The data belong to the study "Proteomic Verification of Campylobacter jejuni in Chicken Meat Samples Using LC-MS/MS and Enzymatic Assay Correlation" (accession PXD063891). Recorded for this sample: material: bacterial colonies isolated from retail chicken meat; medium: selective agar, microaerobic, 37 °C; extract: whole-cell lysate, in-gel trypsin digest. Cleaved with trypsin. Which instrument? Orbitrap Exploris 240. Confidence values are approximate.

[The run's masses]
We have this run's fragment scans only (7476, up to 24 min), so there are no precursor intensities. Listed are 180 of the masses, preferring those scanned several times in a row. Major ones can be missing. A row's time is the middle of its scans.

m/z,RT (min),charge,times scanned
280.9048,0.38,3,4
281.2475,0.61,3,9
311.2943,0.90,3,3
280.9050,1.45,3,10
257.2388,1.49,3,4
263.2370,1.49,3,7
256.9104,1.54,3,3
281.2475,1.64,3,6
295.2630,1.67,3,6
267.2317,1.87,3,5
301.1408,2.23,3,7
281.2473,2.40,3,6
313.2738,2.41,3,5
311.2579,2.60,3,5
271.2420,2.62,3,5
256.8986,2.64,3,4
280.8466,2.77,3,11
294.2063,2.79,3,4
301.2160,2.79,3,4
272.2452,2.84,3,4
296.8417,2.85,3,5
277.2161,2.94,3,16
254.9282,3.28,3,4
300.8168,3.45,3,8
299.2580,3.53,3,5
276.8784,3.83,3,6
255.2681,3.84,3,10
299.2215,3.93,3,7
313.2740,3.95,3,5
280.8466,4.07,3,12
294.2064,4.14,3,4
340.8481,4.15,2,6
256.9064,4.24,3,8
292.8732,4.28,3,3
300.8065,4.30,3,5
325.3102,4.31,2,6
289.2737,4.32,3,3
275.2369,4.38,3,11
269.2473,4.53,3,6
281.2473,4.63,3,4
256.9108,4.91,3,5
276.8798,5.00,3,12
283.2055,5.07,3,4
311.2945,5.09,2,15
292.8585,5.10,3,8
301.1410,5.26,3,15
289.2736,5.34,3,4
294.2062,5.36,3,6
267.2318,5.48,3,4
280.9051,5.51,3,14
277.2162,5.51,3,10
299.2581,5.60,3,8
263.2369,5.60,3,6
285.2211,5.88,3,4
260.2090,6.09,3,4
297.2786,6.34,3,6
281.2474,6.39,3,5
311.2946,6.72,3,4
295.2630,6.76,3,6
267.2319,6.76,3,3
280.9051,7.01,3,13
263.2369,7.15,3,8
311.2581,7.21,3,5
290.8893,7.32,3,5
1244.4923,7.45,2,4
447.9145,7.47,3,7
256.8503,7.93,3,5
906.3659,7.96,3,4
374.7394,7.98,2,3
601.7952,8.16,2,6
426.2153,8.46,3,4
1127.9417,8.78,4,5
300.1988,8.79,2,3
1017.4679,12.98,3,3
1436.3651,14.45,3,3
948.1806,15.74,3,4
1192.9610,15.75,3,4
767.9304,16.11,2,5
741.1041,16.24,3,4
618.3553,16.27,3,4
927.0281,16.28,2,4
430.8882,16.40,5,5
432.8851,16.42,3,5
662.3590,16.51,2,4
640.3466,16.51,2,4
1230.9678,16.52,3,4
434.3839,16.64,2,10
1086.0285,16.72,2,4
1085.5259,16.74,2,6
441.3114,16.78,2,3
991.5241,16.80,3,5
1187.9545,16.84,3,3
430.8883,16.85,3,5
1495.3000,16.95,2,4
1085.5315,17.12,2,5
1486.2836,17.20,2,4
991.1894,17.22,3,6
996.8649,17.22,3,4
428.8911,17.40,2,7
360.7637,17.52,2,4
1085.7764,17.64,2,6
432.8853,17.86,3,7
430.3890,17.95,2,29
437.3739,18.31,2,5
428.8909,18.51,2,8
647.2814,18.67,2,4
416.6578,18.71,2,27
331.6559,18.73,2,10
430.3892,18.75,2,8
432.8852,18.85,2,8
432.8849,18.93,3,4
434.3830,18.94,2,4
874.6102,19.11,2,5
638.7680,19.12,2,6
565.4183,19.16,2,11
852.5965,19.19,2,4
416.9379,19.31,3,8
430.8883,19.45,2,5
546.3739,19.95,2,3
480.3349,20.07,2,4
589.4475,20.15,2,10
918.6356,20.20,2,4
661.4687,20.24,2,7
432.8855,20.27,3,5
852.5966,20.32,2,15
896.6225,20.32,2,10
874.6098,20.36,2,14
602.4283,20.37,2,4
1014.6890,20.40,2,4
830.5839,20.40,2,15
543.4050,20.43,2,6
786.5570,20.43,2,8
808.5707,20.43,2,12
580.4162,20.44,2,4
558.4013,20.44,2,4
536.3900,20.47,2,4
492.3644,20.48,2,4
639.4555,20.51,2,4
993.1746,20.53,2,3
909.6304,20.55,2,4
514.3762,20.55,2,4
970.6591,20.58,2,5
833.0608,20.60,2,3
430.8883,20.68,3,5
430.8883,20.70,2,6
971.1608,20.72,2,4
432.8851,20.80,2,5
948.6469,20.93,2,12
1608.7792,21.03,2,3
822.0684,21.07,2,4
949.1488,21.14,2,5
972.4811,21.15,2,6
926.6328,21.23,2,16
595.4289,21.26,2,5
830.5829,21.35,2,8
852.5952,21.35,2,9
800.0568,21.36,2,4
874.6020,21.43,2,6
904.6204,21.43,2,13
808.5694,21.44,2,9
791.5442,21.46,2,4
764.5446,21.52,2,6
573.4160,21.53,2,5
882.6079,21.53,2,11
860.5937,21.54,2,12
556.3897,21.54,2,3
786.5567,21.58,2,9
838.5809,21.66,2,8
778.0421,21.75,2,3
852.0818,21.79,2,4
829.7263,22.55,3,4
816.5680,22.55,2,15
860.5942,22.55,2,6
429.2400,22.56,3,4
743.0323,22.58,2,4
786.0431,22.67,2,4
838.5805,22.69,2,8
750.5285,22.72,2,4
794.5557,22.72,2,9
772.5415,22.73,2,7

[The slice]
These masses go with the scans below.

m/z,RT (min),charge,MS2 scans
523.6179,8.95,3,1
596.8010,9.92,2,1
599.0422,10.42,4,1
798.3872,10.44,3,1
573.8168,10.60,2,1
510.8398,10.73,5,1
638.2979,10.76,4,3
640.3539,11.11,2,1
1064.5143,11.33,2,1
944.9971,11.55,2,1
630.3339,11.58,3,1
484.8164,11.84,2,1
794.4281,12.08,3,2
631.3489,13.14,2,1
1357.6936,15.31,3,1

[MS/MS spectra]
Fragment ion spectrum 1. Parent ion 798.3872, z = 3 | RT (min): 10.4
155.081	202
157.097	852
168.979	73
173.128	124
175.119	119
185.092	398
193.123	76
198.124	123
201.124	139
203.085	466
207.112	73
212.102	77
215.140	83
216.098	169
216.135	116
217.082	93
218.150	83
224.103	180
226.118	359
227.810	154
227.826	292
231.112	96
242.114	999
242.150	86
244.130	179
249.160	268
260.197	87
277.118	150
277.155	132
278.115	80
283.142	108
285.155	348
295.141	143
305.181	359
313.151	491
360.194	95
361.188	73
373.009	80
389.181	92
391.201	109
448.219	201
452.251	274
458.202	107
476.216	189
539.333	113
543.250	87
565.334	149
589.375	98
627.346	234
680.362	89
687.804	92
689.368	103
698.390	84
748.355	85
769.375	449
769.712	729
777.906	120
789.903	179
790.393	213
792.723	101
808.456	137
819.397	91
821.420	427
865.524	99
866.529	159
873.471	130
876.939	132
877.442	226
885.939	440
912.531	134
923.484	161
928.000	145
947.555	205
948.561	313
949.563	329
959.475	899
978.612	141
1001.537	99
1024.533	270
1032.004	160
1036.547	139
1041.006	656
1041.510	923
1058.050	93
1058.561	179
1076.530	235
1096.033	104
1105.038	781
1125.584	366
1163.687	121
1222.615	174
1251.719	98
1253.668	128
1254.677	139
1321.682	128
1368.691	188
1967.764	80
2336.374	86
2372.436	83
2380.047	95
Top candidate: SPGAYFESSVDKTTDKDIFSAK (0.99)
Fragment assignments: 155.081: PG internal | 157.097: a2 | 185.092: b2 | 201.124: y2-NH3 | 216.135: DK-CO internal | 217.082: ES internal | 218.150: y2 | 224.103: b3-H2O | 226.118: PGA internal | 242.114: b3 | 244.130: DK internal | 277.118: FE internal | 285.155: a4 | 295.141: b4-H2O | 305.181: y3 | 313.151: b4 | 389.181: PGAY internal | 448.219: a5 | 452.251: y4 | 458.202: b5-H2O | 476.216: b5 | 565.334: y5 | 627.346: y11^2+ | 680.362: y6 | 769.375: y21^3+ | 769.712: y21^3+ isotope | 777.906: y14^2+ | 808.456: y7 | 821.420: y15^2+ | 876.939: y16-H2O^2+ | 877.442: y16-H2O^2+ isotope | 885.939: y16^2+ | 923.484: y8 | 959.475: y17^2+ | 1024.533: y9 | 1032.004: y18-H2O^2+ | 1041.006: y18^2+ | 1041.510: y18^2+ isotope | 1076.530: y19^2+ | 1096.033: y20-H2O^2+ | 1105.038: y20^2+ | 1125.584: y10 | 1253.668: y11 | 1254.677: y11 isotope | 1368.691: y12

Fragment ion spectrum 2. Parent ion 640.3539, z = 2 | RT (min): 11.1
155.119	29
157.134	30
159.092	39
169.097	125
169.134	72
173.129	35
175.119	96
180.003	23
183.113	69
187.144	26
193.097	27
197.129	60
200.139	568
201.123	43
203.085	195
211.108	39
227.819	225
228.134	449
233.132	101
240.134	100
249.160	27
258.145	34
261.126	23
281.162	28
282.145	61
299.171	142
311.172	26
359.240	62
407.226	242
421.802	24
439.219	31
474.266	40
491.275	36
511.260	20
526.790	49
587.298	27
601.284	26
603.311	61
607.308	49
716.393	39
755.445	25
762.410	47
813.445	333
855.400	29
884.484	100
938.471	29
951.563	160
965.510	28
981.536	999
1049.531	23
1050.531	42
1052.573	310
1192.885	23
Top candidate: NIAPAPLEDALR (0.99)
Fragment assignments: 169.097: AP internal | 175.119: y1 | 200.139: a2 | 211.108: b2-NH3 | 228.134: b2 | 240.134: APA internal | 281.162: b3-H2O | 282.145: b3-NH3 | 299.171: b3 | 359.240: y3 | 407.226: y7^2+ | 474.266: y4 | 491.275: y9^2+ | 526.790: y10^2+ | 603.311: y5 | 716.393: y6 | 813.445: y7 | 884.484: y8 | 981.536: y9 | 1052.573: y10

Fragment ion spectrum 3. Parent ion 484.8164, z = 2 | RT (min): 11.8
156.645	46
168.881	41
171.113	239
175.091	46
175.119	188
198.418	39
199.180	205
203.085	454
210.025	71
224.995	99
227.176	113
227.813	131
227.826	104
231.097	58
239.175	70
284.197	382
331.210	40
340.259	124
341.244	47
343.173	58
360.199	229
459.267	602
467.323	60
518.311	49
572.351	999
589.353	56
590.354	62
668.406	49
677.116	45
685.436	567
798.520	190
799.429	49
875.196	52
Top candidate: GLLLLVGQR (0.99)
Fragment assignments: 171.113: b2 | 175.119: y1 | 199.180: LL-CO internal | 227.176: LL internal | 284.197: b3 | 340.259: LLL internal | 343.173: y3-NH3 | 360.199: y3 | 459.267: y4 | 572.351: y5 | 668.406: y6-NH3 | 685.436: y6 | 798.520: y7

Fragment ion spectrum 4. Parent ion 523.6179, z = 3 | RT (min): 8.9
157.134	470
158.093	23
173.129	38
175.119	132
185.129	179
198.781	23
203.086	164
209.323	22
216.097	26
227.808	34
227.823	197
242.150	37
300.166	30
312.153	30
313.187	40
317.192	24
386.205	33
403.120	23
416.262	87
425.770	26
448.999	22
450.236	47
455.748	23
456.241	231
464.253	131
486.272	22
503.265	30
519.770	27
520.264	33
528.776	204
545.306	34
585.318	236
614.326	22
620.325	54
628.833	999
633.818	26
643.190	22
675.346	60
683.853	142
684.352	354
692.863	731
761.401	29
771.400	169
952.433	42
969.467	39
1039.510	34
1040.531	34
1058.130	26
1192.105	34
Top candidate: ALQSLERPEEVAAR (0.99)
Fragment assignments: 157.134: a2 | 158.093: y1-NH3 | 175.119: y1 | 185.129: b2 | 216.097: QS internal | 242.150: LQ internal | 300.166: y3-NH3 | 313.187: b3 | 317.192: y3 | 386.205: y7^2+ | 416.262: y4 | 464.253: y8^2+ | 519.770: y9-H2O^2+ | 520.264: y9-NH3^2+ | 528.776: y9^2+ | 545.306: y5 | 585.318: y10^2+ | 620.325: y11-NH3^2+ | 628.833: y11^2+ | 683.853: y12-H2O^2+ | 684.352: y12-NH3^2+ | 692.863: y12^2+ | 771.400: y7 | 1039.510: y9-NH3

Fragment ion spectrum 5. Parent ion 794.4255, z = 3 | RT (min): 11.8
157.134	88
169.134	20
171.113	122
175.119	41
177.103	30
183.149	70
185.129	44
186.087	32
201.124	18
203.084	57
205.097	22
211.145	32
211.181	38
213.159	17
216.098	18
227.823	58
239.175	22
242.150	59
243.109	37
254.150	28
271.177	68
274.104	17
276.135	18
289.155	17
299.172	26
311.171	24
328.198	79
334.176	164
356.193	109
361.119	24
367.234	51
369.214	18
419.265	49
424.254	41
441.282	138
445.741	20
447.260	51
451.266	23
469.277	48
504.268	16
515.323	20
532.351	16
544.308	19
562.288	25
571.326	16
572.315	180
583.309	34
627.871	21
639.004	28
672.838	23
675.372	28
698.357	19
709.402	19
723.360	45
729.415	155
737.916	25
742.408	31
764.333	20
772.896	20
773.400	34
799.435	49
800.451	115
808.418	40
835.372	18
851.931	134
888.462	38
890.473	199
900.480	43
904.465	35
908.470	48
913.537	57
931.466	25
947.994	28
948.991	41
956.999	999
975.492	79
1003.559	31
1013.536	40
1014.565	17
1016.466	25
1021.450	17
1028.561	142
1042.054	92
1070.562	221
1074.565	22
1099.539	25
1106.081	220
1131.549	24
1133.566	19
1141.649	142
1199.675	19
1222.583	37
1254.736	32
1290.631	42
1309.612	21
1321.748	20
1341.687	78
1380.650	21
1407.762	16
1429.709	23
Top candidate: GIAGGLPLSAVTGRAEIMDSVGPGR (0.99)
Fragment assignments: 157.134: IA-CO internal | 171.113: b2 | 175.119: y1 | 183.149: LP-CO internal | 185.129: IA internal | 186.087: AGG internal | 201.124: LS internal | 211.145: LP internal | 242.150: b3 | 254.150: VGP internal | 271.177: a4 | 299.172: b4 | 311.171: VGPG internal | 328.198: a5 | 356.193: b5 | 369.214: PLSA internal | 441.282: a6 | 451.266: b6-H2O | 469.277: b6 | 572.315: y6 | 672.838: y13^2+ | 723.360: y14^2+ | 772.896: y15^2+ | 773.400: y15^2+ isotope | 808.418: y16^2+ | 851.931: y17^2+ | 908.470: y18^2+ | 931.466: y9 | 947.994: y19-H2O^2+ | 948.991: b20^2+ | 956.999: y19^2+ | 1013.536: y20^2+ | 1042.054: y21^2+ | 1070.562: y22^2+ | 1106.081: y23^2+ | 1131.549: y11 | 1321.748: b15

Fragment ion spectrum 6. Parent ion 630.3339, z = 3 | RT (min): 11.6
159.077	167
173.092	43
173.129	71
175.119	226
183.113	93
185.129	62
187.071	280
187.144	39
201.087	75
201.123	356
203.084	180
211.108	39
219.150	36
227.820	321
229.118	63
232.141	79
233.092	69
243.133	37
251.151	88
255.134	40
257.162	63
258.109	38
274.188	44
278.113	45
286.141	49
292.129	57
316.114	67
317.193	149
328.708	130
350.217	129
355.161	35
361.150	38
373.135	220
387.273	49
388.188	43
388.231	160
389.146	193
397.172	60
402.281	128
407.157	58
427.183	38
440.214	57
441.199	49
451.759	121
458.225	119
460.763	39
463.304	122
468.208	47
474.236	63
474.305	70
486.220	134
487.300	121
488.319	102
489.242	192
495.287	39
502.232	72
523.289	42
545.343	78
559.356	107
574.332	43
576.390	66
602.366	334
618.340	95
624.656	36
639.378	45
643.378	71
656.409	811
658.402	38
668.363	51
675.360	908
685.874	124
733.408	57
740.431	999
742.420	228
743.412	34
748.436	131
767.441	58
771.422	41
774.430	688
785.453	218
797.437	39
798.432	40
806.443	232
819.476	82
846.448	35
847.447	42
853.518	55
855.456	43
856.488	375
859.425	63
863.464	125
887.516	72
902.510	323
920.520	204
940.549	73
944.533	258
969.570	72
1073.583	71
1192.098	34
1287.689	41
Top candidate: YNQLLRIEEQLGDAAR (0.99)
Fragment assignments: 175.119: y1 | 278.113: b2 | 317.193: y3 | 389.146: b3-NH3 | 486.220: y9-NH3^2+ | 489.242: y5 | 502.232: b4-NH3 | 624.656: p-NH3^3+ | 685.874: y12^2+ | 733.408: y13-H2O^2+ | 742.420: y13^2+ | 771.422: b6-NH3 | 797.437: y14-H2O^2+ | 806.443: y14^2+ | 859.425: y8 | 863.464: y15^2+

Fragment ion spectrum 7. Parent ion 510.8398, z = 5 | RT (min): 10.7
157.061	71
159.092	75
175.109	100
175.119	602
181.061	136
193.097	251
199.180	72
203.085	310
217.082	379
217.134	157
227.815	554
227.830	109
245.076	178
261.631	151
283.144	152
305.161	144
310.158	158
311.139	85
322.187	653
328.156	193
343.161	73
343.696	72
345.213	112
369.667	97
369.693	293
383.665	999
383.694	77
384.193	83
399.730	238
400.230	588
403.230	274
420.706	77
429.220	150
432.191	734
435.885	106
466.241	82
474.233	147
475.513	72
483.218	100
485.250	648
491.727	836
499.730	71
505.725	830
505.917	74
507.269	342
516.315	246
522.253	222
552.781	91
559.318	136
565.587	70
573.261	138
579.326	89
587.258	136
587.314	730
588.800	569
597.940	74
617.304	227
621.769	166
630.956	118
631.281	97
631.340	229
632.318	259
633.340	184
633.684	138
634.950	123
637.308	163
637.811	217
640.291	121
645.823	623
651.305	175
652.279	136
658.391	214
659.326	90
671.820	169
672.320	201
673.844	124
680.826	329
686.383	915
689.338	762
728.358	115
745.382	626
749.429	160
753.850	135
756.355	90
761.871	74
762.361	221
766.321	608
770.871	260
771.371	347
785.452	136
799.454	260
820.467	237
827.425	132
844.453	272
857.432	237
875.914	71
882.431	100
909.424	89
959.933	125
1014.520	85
Top candidate: DEGGRHNPFYSNYRPQFYFR (0.99)
Fragment assignments: 175.119: y1 | 217.082: a2 | 245.076: b2 | 283.144: FY-CO internal | 305.161: y2-NH3 | 311.139: FY internal | 322.187: y2 | 383.665: b7^2+ | 420.706: y6-NH3^2+ | 429.220: y6^2+ | 432.191: b8^2+ | 485.250: y3 | 505.725: b9^2+ | 507.269: y7^2+ | 587.258: b10^2+ | 588.800: y8^2+ | 621.769: b11-H2O^2+ | 632.318: y4 | 637.308: y9-NH3^2+ | 637.811: y9-NH3^2+ isotope | 640.291: b16^3+ | 645.823: y9^2+ | 652.279: b6 | 680.826: y10-NH3^2+ | 689.338: y10^2+ | 761.871: y11-H2O^2+ | 762.361: y11-NH3^2+ | 766.321: b7 | 770.871: y11^2+ | 771.371: y11^2+ isotope | 857.432: y6 | 959.933: b16^2+

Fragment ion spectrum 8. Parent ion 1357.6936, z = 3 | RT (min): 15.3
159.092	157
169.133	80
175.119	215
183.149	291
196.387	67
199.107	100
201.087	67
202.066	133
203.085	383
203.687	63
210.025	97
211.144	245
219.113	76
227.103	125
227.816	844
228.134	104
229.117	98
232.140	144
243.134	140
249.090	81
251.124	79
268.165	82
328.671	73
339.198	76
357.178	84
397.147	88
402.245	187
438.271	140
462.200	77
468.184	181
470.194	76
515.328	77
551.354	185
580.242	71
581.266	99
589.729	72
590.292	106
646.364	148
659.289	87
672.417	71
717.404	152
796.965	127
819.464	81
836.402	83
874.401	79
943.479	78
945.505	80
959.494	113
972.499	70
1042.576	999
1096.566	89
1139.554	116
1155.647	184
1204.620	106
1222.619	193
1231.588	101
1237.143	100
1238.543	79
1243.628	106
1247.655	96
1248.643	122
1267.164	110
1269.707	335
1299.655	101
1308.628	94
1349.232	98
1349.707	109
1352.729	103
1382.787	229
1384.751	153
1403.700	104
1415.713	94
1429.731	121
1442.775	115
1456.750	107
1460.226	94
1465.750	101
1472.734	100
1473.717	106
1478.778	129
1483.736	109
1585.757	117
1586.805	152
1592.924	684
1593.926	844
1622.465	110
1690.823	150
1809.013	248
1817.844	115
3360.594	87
Top candidate: FASSELSGGTFTLNNYGVFGVDGSAPIINLPEVAMLGLGR (0.90)
Fragment assignments: 175.119: y1 | 219.113: b2 | 228.134: GLG internal | 232.140: y2 | 402.245: y4 | 438.271: PIIN internal | 515.328: y5 | 551.354: PIINL internal | 646.364: y6 | 717.404: y7 | 796.965: y15^2+ | 945.505: y9 | 1042.576: y10 | 1155.647: y11 | 1269.707: y12 | 1382.787: y13 | 1592.924: y15 | 1593.926: y15 isotope

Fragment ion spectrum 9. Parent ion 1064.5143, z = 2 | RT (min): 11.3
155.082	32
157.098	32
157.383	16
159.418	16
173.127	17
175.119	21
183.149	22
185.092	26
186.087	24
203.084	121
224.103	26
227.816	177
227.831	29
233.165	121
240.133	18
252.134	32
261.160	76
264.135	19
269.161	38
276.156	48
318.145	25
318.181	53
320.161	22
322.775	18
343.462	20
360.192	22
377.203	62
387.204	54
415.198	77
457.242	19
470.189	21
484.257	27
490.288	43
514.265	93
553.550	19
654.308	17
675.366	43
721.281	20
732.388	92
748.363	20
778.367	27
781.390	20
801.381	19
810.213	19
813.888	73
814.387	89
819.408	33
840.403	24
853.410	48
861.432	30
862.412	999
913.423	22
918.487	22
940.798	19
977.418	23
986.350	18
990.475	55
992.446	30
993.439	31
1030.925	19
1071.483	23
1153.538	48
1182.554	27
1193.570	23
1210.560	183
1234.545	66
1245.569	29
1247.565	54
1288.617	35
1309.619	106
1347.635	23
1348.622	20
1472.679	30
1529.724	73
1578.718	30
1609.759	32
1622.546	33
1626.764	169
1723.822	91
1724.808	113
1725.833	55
Top candidate: LFGSPPGYVGYEEGGQLTEK (0.99)
Fragment assignments: 155.082: PG internal | 157.098: VG internal | 185.092: SP internal | 186.087: GQ internal | 233.165: a2 | 252.134: PPG internal | 261.160: b2 | 276.156: y2 | 318.145: PGY internal | 318.181: b3 | 320.161: GYV internal | 377.203: y3 | 387.204: b4-H2O | 415.198: PPGY internal | 484.257: b5-H2O | 490.288: y4 | 514.265: PPGYV internal | 675.366: y6 | 732.388: y7 | 813.888: y15^2+ | 814.387: y15^2+ isotope | 819.408: b8 | 853.410: y16-H2O^2+ | 861.432: y8 | 862.412: y16^2+ | 990.475: y9 | 1153.538: y10 | 1210.560: y11 | 1309.619: y12 | 1472.679: y13 | 1529.724: y14 | 1626.764: y15 | 1723.822: y16

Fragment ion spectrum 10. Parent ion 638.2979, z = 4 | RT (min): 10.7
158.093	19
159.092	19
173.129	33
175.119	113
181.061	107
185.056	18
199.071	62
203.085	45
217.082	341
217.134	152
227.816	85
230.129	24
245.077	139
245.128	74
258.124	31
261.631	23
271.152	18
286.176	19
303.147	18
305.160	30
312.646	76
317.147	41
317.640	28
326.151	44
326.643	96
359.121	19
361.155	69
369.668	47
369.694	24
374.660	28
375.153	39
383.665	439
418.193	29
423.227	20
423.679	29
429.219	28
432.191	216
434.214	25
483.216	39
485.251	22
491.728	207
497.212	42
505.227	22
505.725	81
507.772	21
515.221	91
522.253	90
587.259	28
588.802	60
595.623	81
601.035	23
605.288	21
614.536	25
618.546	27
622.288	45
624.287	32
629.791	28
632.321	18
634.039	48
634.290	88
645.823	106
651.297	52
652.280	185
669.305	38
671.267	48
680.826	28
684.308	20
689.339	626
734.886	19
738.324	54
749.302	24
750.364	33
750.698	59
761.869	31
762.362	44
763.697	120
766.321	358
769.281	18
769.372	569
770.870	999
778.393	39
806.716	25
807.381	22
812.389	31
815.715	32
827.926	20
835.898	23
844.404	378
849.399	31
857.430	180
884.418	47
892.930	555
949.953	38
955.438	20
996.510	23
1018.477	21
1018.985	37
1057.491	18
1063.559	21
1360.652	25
The same neutral mass as scan 7, in a different charge state and at about the same time. Shared peaks include scan 7's y3, y4, y6, y6^2+, y8^2+, y9^2+, y10^2+ and y11^2+.
Top candidate: DEGGRHNPFYSNYRPQFYFR (0.99)
Fragment assignments: 158.093: y1-NH3 | 175.119: y1 | 217.082: a2 | 217.134: PF-CO internal | 245.077: b2 | 245.128: PF internal | 271.152: GGR internal | 305.160: y2-NH3 | 317.640: b6-H2O^2+ | 326.643: b6^2+ | 359.121: b4 | 374.660: b7-H2O^2+ | 375.153: b7-NH3^2+ | 383.665: b7^2+ | 423.679: b8-NH3^2+ | 429.219: y6^2+ | 432.191: b8^2+ | 434.214: NYR internal | 485.251: y3 | 497.212: b5-H2O | 505.725: b9^2+ | 515.221: b5 | 587.259: b10^2+ | 588.802: y8^2+ | 595.623: y13^3+ | 624.287: a6 | 632.321: y4 | 634.039: p-NH3^4+ | 634.290: p-NH3^4+ isotope | 645.823: y9^2+ | 652.280: b6 | 680.826: y10-NH3^2+ | 689.339: y10^2+ | 738.324: a7 | 749.302: b7-NH3 | 750.364: y17^3+ | 750.698: y17^3+ isotope | 761.869: y11-H2O^2+ | 762.362: y11-NH3^2+ | 766.321: b7 | 769.372: y18^3+ | 770.870: y11^2+ | 812.389: y19^3+ | 835.898: y12-NH3^2+ | 844.404: y12^2+ | 857.430: y6 | 884.418: y13-NH3^2+ | 892.930: y13^2+ | 949.953: y14^2+ | 996.510: y7-NH3 | 1018.477: y15^2+ | 1018.985: y15^2+ isotope | 1360.652: y10-NH3

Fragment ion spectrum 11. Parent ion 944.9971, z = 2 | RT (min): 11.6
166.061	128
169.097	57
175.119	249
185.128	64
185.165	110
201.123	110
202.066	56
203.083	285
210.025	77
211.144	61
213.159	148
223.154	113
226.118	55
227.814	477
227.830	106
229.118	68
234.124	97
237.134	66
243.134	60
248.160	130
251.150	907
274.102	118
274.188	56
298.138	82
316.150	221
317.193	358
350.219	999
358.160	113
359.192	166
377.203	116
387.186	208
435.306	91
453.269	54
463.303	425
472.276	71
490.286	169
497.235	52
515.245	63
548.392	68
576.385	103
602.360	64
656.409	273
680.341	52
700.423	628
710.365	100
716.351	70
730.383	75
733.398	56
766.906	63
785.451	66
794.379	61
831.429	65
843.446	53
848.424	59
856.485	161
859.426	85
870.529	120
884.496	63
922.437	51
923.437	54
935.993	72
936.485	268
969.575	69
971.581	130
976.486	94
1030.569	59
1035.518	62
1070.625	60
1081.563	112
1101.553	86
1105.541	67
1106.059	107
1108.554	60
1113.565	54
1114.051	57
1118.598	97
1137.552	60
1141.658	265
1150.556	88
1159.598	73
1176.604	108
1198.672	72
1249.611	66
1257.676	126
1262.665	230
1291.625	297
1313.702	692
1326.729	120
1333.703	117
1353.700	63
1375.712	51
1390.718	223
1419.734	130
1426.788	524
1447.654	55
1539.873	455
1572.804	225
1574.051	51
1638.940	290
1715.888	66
The same neutral mass as scan 6, in a different charge state and at about the same time. The peaks in common include that scan's y1, y3 and y8.
Top candidate: YNQLLRIEEQLGDAAR (0.90)
Fragment assignments: 175.119: y1 | 317.193: y3 | 730.383: y7 | 859.426: y8 | 884.496: b7-NH3 | 935.993: p-H2O^2+ | 936.485: p-NH3^2+ | 1030.569: b8 | 1101.553: y10 | 1353.700: y12-NH3 | 1572.804: b13

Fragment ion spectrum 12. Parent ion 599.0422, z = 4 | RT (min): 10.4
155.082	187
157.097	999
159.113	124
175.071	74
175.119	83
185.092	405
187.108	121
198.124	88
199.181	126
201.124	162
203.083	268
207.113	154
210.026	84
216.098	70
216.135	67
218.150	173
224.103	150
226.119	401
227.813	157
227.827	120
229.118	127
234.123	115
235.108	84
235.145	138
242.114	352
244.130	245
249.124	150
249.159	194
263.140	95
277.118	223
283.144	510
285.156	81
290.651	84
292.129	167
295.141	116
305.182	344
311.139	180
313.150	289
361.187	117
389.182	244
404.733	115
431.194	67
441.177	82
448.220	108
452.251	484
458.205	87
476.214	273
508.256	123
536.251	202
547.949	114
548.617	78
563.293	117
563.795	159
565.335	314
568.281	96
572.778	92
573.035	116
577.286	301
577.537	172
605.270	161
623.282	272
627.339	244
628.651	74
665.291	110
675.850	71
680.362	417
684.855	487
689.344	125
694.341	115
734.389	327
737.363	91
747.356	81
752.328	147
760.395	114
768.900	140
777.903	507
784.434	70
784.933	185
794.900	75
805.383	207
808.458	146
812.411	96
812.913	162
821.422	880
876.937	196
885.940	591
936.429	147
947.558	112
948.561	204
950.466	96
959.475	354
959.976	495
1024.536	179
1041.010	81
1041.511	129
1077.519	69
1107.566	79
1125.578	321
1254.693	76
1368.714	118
The same neutral mass as scan 1, at another charge and at about the same time. Recurring here: that scan's y9, y10, y11^2+, y14^2+, y15^2+, y16^2+, y17^2+ and y18^2+.
Top candidate: SPGAYFESSVDKTTDKDIFSAK (0.99)
Fragment assignments: 155.082: PG internal | 157.097: a2 | 159.113: SV-CO internal | 175.071: SS internal | 185.092: b2 | 187.108: SV internal | 201.124: y2-NH3 | 207.113: AY-CO internal | 216.135: DK-CO internal | 218.150: y2 | 224.103: b3-H2O | 226.119: PGA internal | 229.118: DI internal | 235.108: AY internal | 242.114: b3 | 244.130: DK internal | 249.124: FE-CO internal | 277.118: FE internal | 283.144: YF-CO internal | 285.156: a4 | 292.129: GAY internal | 295.141: b4-H2O | 305.182: y3 | 311.139: YF internal | 313.150: b4 | 389.182: PGAY internal | 404.733: y7^2+ | 448.220: a5 | 452.251: y4 | 458.205: b5-H2O | 476.214: b5 | 536.251: PGAYF internal | 547.949: y15^3+ | 563.293: y10^2+ | 563.795: y10^2+ isotope | 565.335: y5 | 577.286: y21^4+ | 577.537: y21^4+ isotope | 605.270: b6-H2O | 623.282: b6 | 627.339: y11^2+ | 665.291: PGAYFE internal | 675.850: y12-H2O^2+ | 680.362: y6 | 684.855: y12^2+ | 694.341: y18^3+ | 734.389: y13^2+ | 752.328: b7 | 768.900: y14-H2O^2+ | 777.903: y14^2+ | 808.458: y7 | 812.411: y15-H2O^2+ | 812.913: y15-NH3^2+ | 821.422: y15^2+ | 876.937: y16-H2O^2+ | 885.940: y16^2+ | 950.466: y17-H2O^2+ | 959.475: y17^2+ | 959.976: y17^2+ isotope | 1024.536: y9 | 1041.010: y18^2+ | 1041.511: y18^2+ isotope | 1107.566: y10-H2O | 1125.578: y10

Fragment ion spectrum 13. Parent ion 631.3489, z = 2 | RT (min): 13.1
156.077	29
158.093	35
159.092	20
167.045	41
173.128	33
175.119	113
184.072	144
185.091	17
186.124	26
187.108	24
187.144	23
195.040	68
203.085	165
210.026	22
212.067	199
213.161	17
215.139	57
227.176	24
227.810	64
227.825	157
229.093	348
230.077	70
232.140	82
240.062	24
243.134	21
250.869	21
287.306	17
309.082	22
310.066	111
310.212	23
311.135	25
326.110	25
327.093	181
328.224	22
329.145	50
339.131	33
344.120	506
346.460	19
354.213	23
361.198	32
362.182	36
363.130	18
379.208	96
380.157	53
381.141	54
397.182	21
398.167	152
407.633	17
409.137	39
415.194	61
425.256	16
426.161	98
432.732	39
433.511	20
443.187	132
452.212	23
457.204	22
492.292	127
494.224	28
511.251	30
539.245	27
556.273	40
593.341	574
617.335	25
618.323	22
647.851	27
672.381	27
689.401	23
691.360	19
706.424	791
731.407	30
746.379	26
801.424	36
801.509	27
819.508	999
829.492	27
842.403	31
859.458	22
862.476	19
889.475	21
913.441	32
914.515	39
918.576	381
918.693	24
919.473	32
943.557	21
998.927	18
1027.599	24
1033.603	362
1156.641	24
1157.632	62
Top candidate: NNDVLLTLFGR (0.99)
Fragment assignments: 158.093: y1-NH3 | 175.119: y1 | 187.144: LT-CO internal | 212.067: b2-NH3 | 213.161: VL internal | 215.139: LT internal | 227.176: LL internal | 229.093: b2 | 230.077: ND internal | 232.140: y2 | 310.212: LLT-H2O internal | 326.110: b3-H2O | 327.093: b3-NH3 | 328.224: LLT internal | 329.145: NDV internal | 344.120: b3 | 361.198: y3-H2O | 362.182: y3-NH3 | 379.208: y3 | 415.194: a4 | 426.161: b4-NH3 | 443.187: b4 | 492.292: y4 | 539.245: b5-NH3 | 556.273: b5 | 593.341: y5 | 689.401: y6-NH3 | 706.424: y6 | 819.508: y7 | 918.576: y8 | 1033.603: y9

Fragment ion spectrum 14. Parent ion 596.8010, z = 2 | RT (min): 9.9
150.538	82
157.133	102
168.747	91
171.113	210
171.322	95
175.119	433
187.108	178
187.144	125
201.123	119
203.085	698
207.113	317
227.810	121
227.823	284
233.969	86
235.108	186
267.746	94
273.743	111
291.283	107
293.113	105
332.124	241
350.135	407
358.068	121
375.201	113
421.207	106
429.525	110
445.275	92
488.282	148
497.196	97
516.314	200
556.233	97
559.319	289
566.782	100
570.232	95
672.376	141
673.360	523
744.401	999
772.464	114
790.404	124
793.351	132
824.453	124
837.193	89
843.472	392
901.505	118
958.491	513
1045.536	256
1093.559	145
Top candidate: FSDVANAIAER (0.99)
Fragment assignments: 171.113: VA internal | 175.119: y1 | 207.113: a2 | 235.108: b2 | 332.124: b3-H2O | 350.135: b3 | 375.201: y3 | 488.282: y4 | 559.319: y5 | 673.360: y6 | 744.401: y7 | 843.472: y8 | 958.491: y9 | 1045.536: y10

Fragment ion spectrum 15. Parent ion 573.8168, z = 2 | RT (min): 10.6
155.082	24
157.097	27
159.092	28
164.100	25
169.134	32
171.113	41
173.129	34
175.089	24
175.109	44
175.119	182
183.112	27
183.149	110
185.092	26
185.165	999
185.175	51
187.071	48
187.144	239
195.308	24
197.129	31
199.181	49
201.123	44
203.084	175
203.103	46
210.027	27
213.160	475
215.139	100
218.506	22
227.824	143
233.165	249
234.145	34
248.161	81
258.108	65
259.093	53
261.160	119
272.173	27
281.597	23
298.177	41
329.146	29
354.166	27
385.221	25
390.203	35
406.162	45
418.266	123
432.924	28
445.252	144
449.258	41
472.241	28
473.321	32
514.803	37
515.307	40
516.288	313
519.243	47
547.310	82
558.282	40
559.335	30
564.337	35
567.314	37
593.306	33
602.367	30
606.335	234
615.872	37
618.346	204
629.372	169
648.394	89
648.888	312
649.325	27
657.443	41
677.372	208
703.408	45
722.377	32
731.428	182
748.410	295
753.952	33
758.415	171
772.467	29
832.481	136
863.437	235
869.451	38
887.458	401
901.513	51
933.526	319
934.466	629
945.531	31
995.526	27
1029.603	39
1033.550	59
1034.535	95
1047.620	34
Top candidate: VVAEAAGFNIR (0.25) / IVYRPEVDR (0.10) / other (0.65)
The fragments do not clearly separate these candidates.
Fragment assignments, assuming the first: 175.119: y1 | 385.221: y3-NH3 | 606.335: y5 | 677.372: y6 | 748.410: y7

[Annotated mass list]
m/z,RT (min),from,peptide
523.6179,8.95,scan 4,ALQSLERPEEVAAR
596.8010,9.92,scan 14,FSDVANAIAER
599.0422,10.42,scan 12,SPGAYFESSVDKTTDKDIFSAK
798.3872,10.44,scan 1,SPGAYFESSVDKTTDKDIFSAK
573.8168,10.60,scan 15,VVAEAAGFNIR (only a guess)
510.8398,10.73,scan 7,DEGGRHNPFYSNYRPQFYFR
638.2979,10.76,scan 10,DEGGRHNPFYSNYRPQFYFR
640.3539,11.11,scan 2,NIAPAPLEDALR
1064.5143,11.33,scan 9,LFGSPPGYVGYEEGGQLTEK
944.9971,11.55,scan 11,YNQLLRIEEQLGDAAR
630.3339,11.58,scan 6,YNQLLRIEEQLGDAAR
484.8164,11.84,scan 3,GLLLLVGQR
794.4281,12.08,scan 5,GIAGGLPLSAVTGRAEIMDSVGPGR
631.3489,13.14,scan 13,NNDVLLTLFGR
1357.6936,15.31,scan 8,FASSELSGGTFTLNNYGVFGVDGSAPIINLPEVAMLGLGR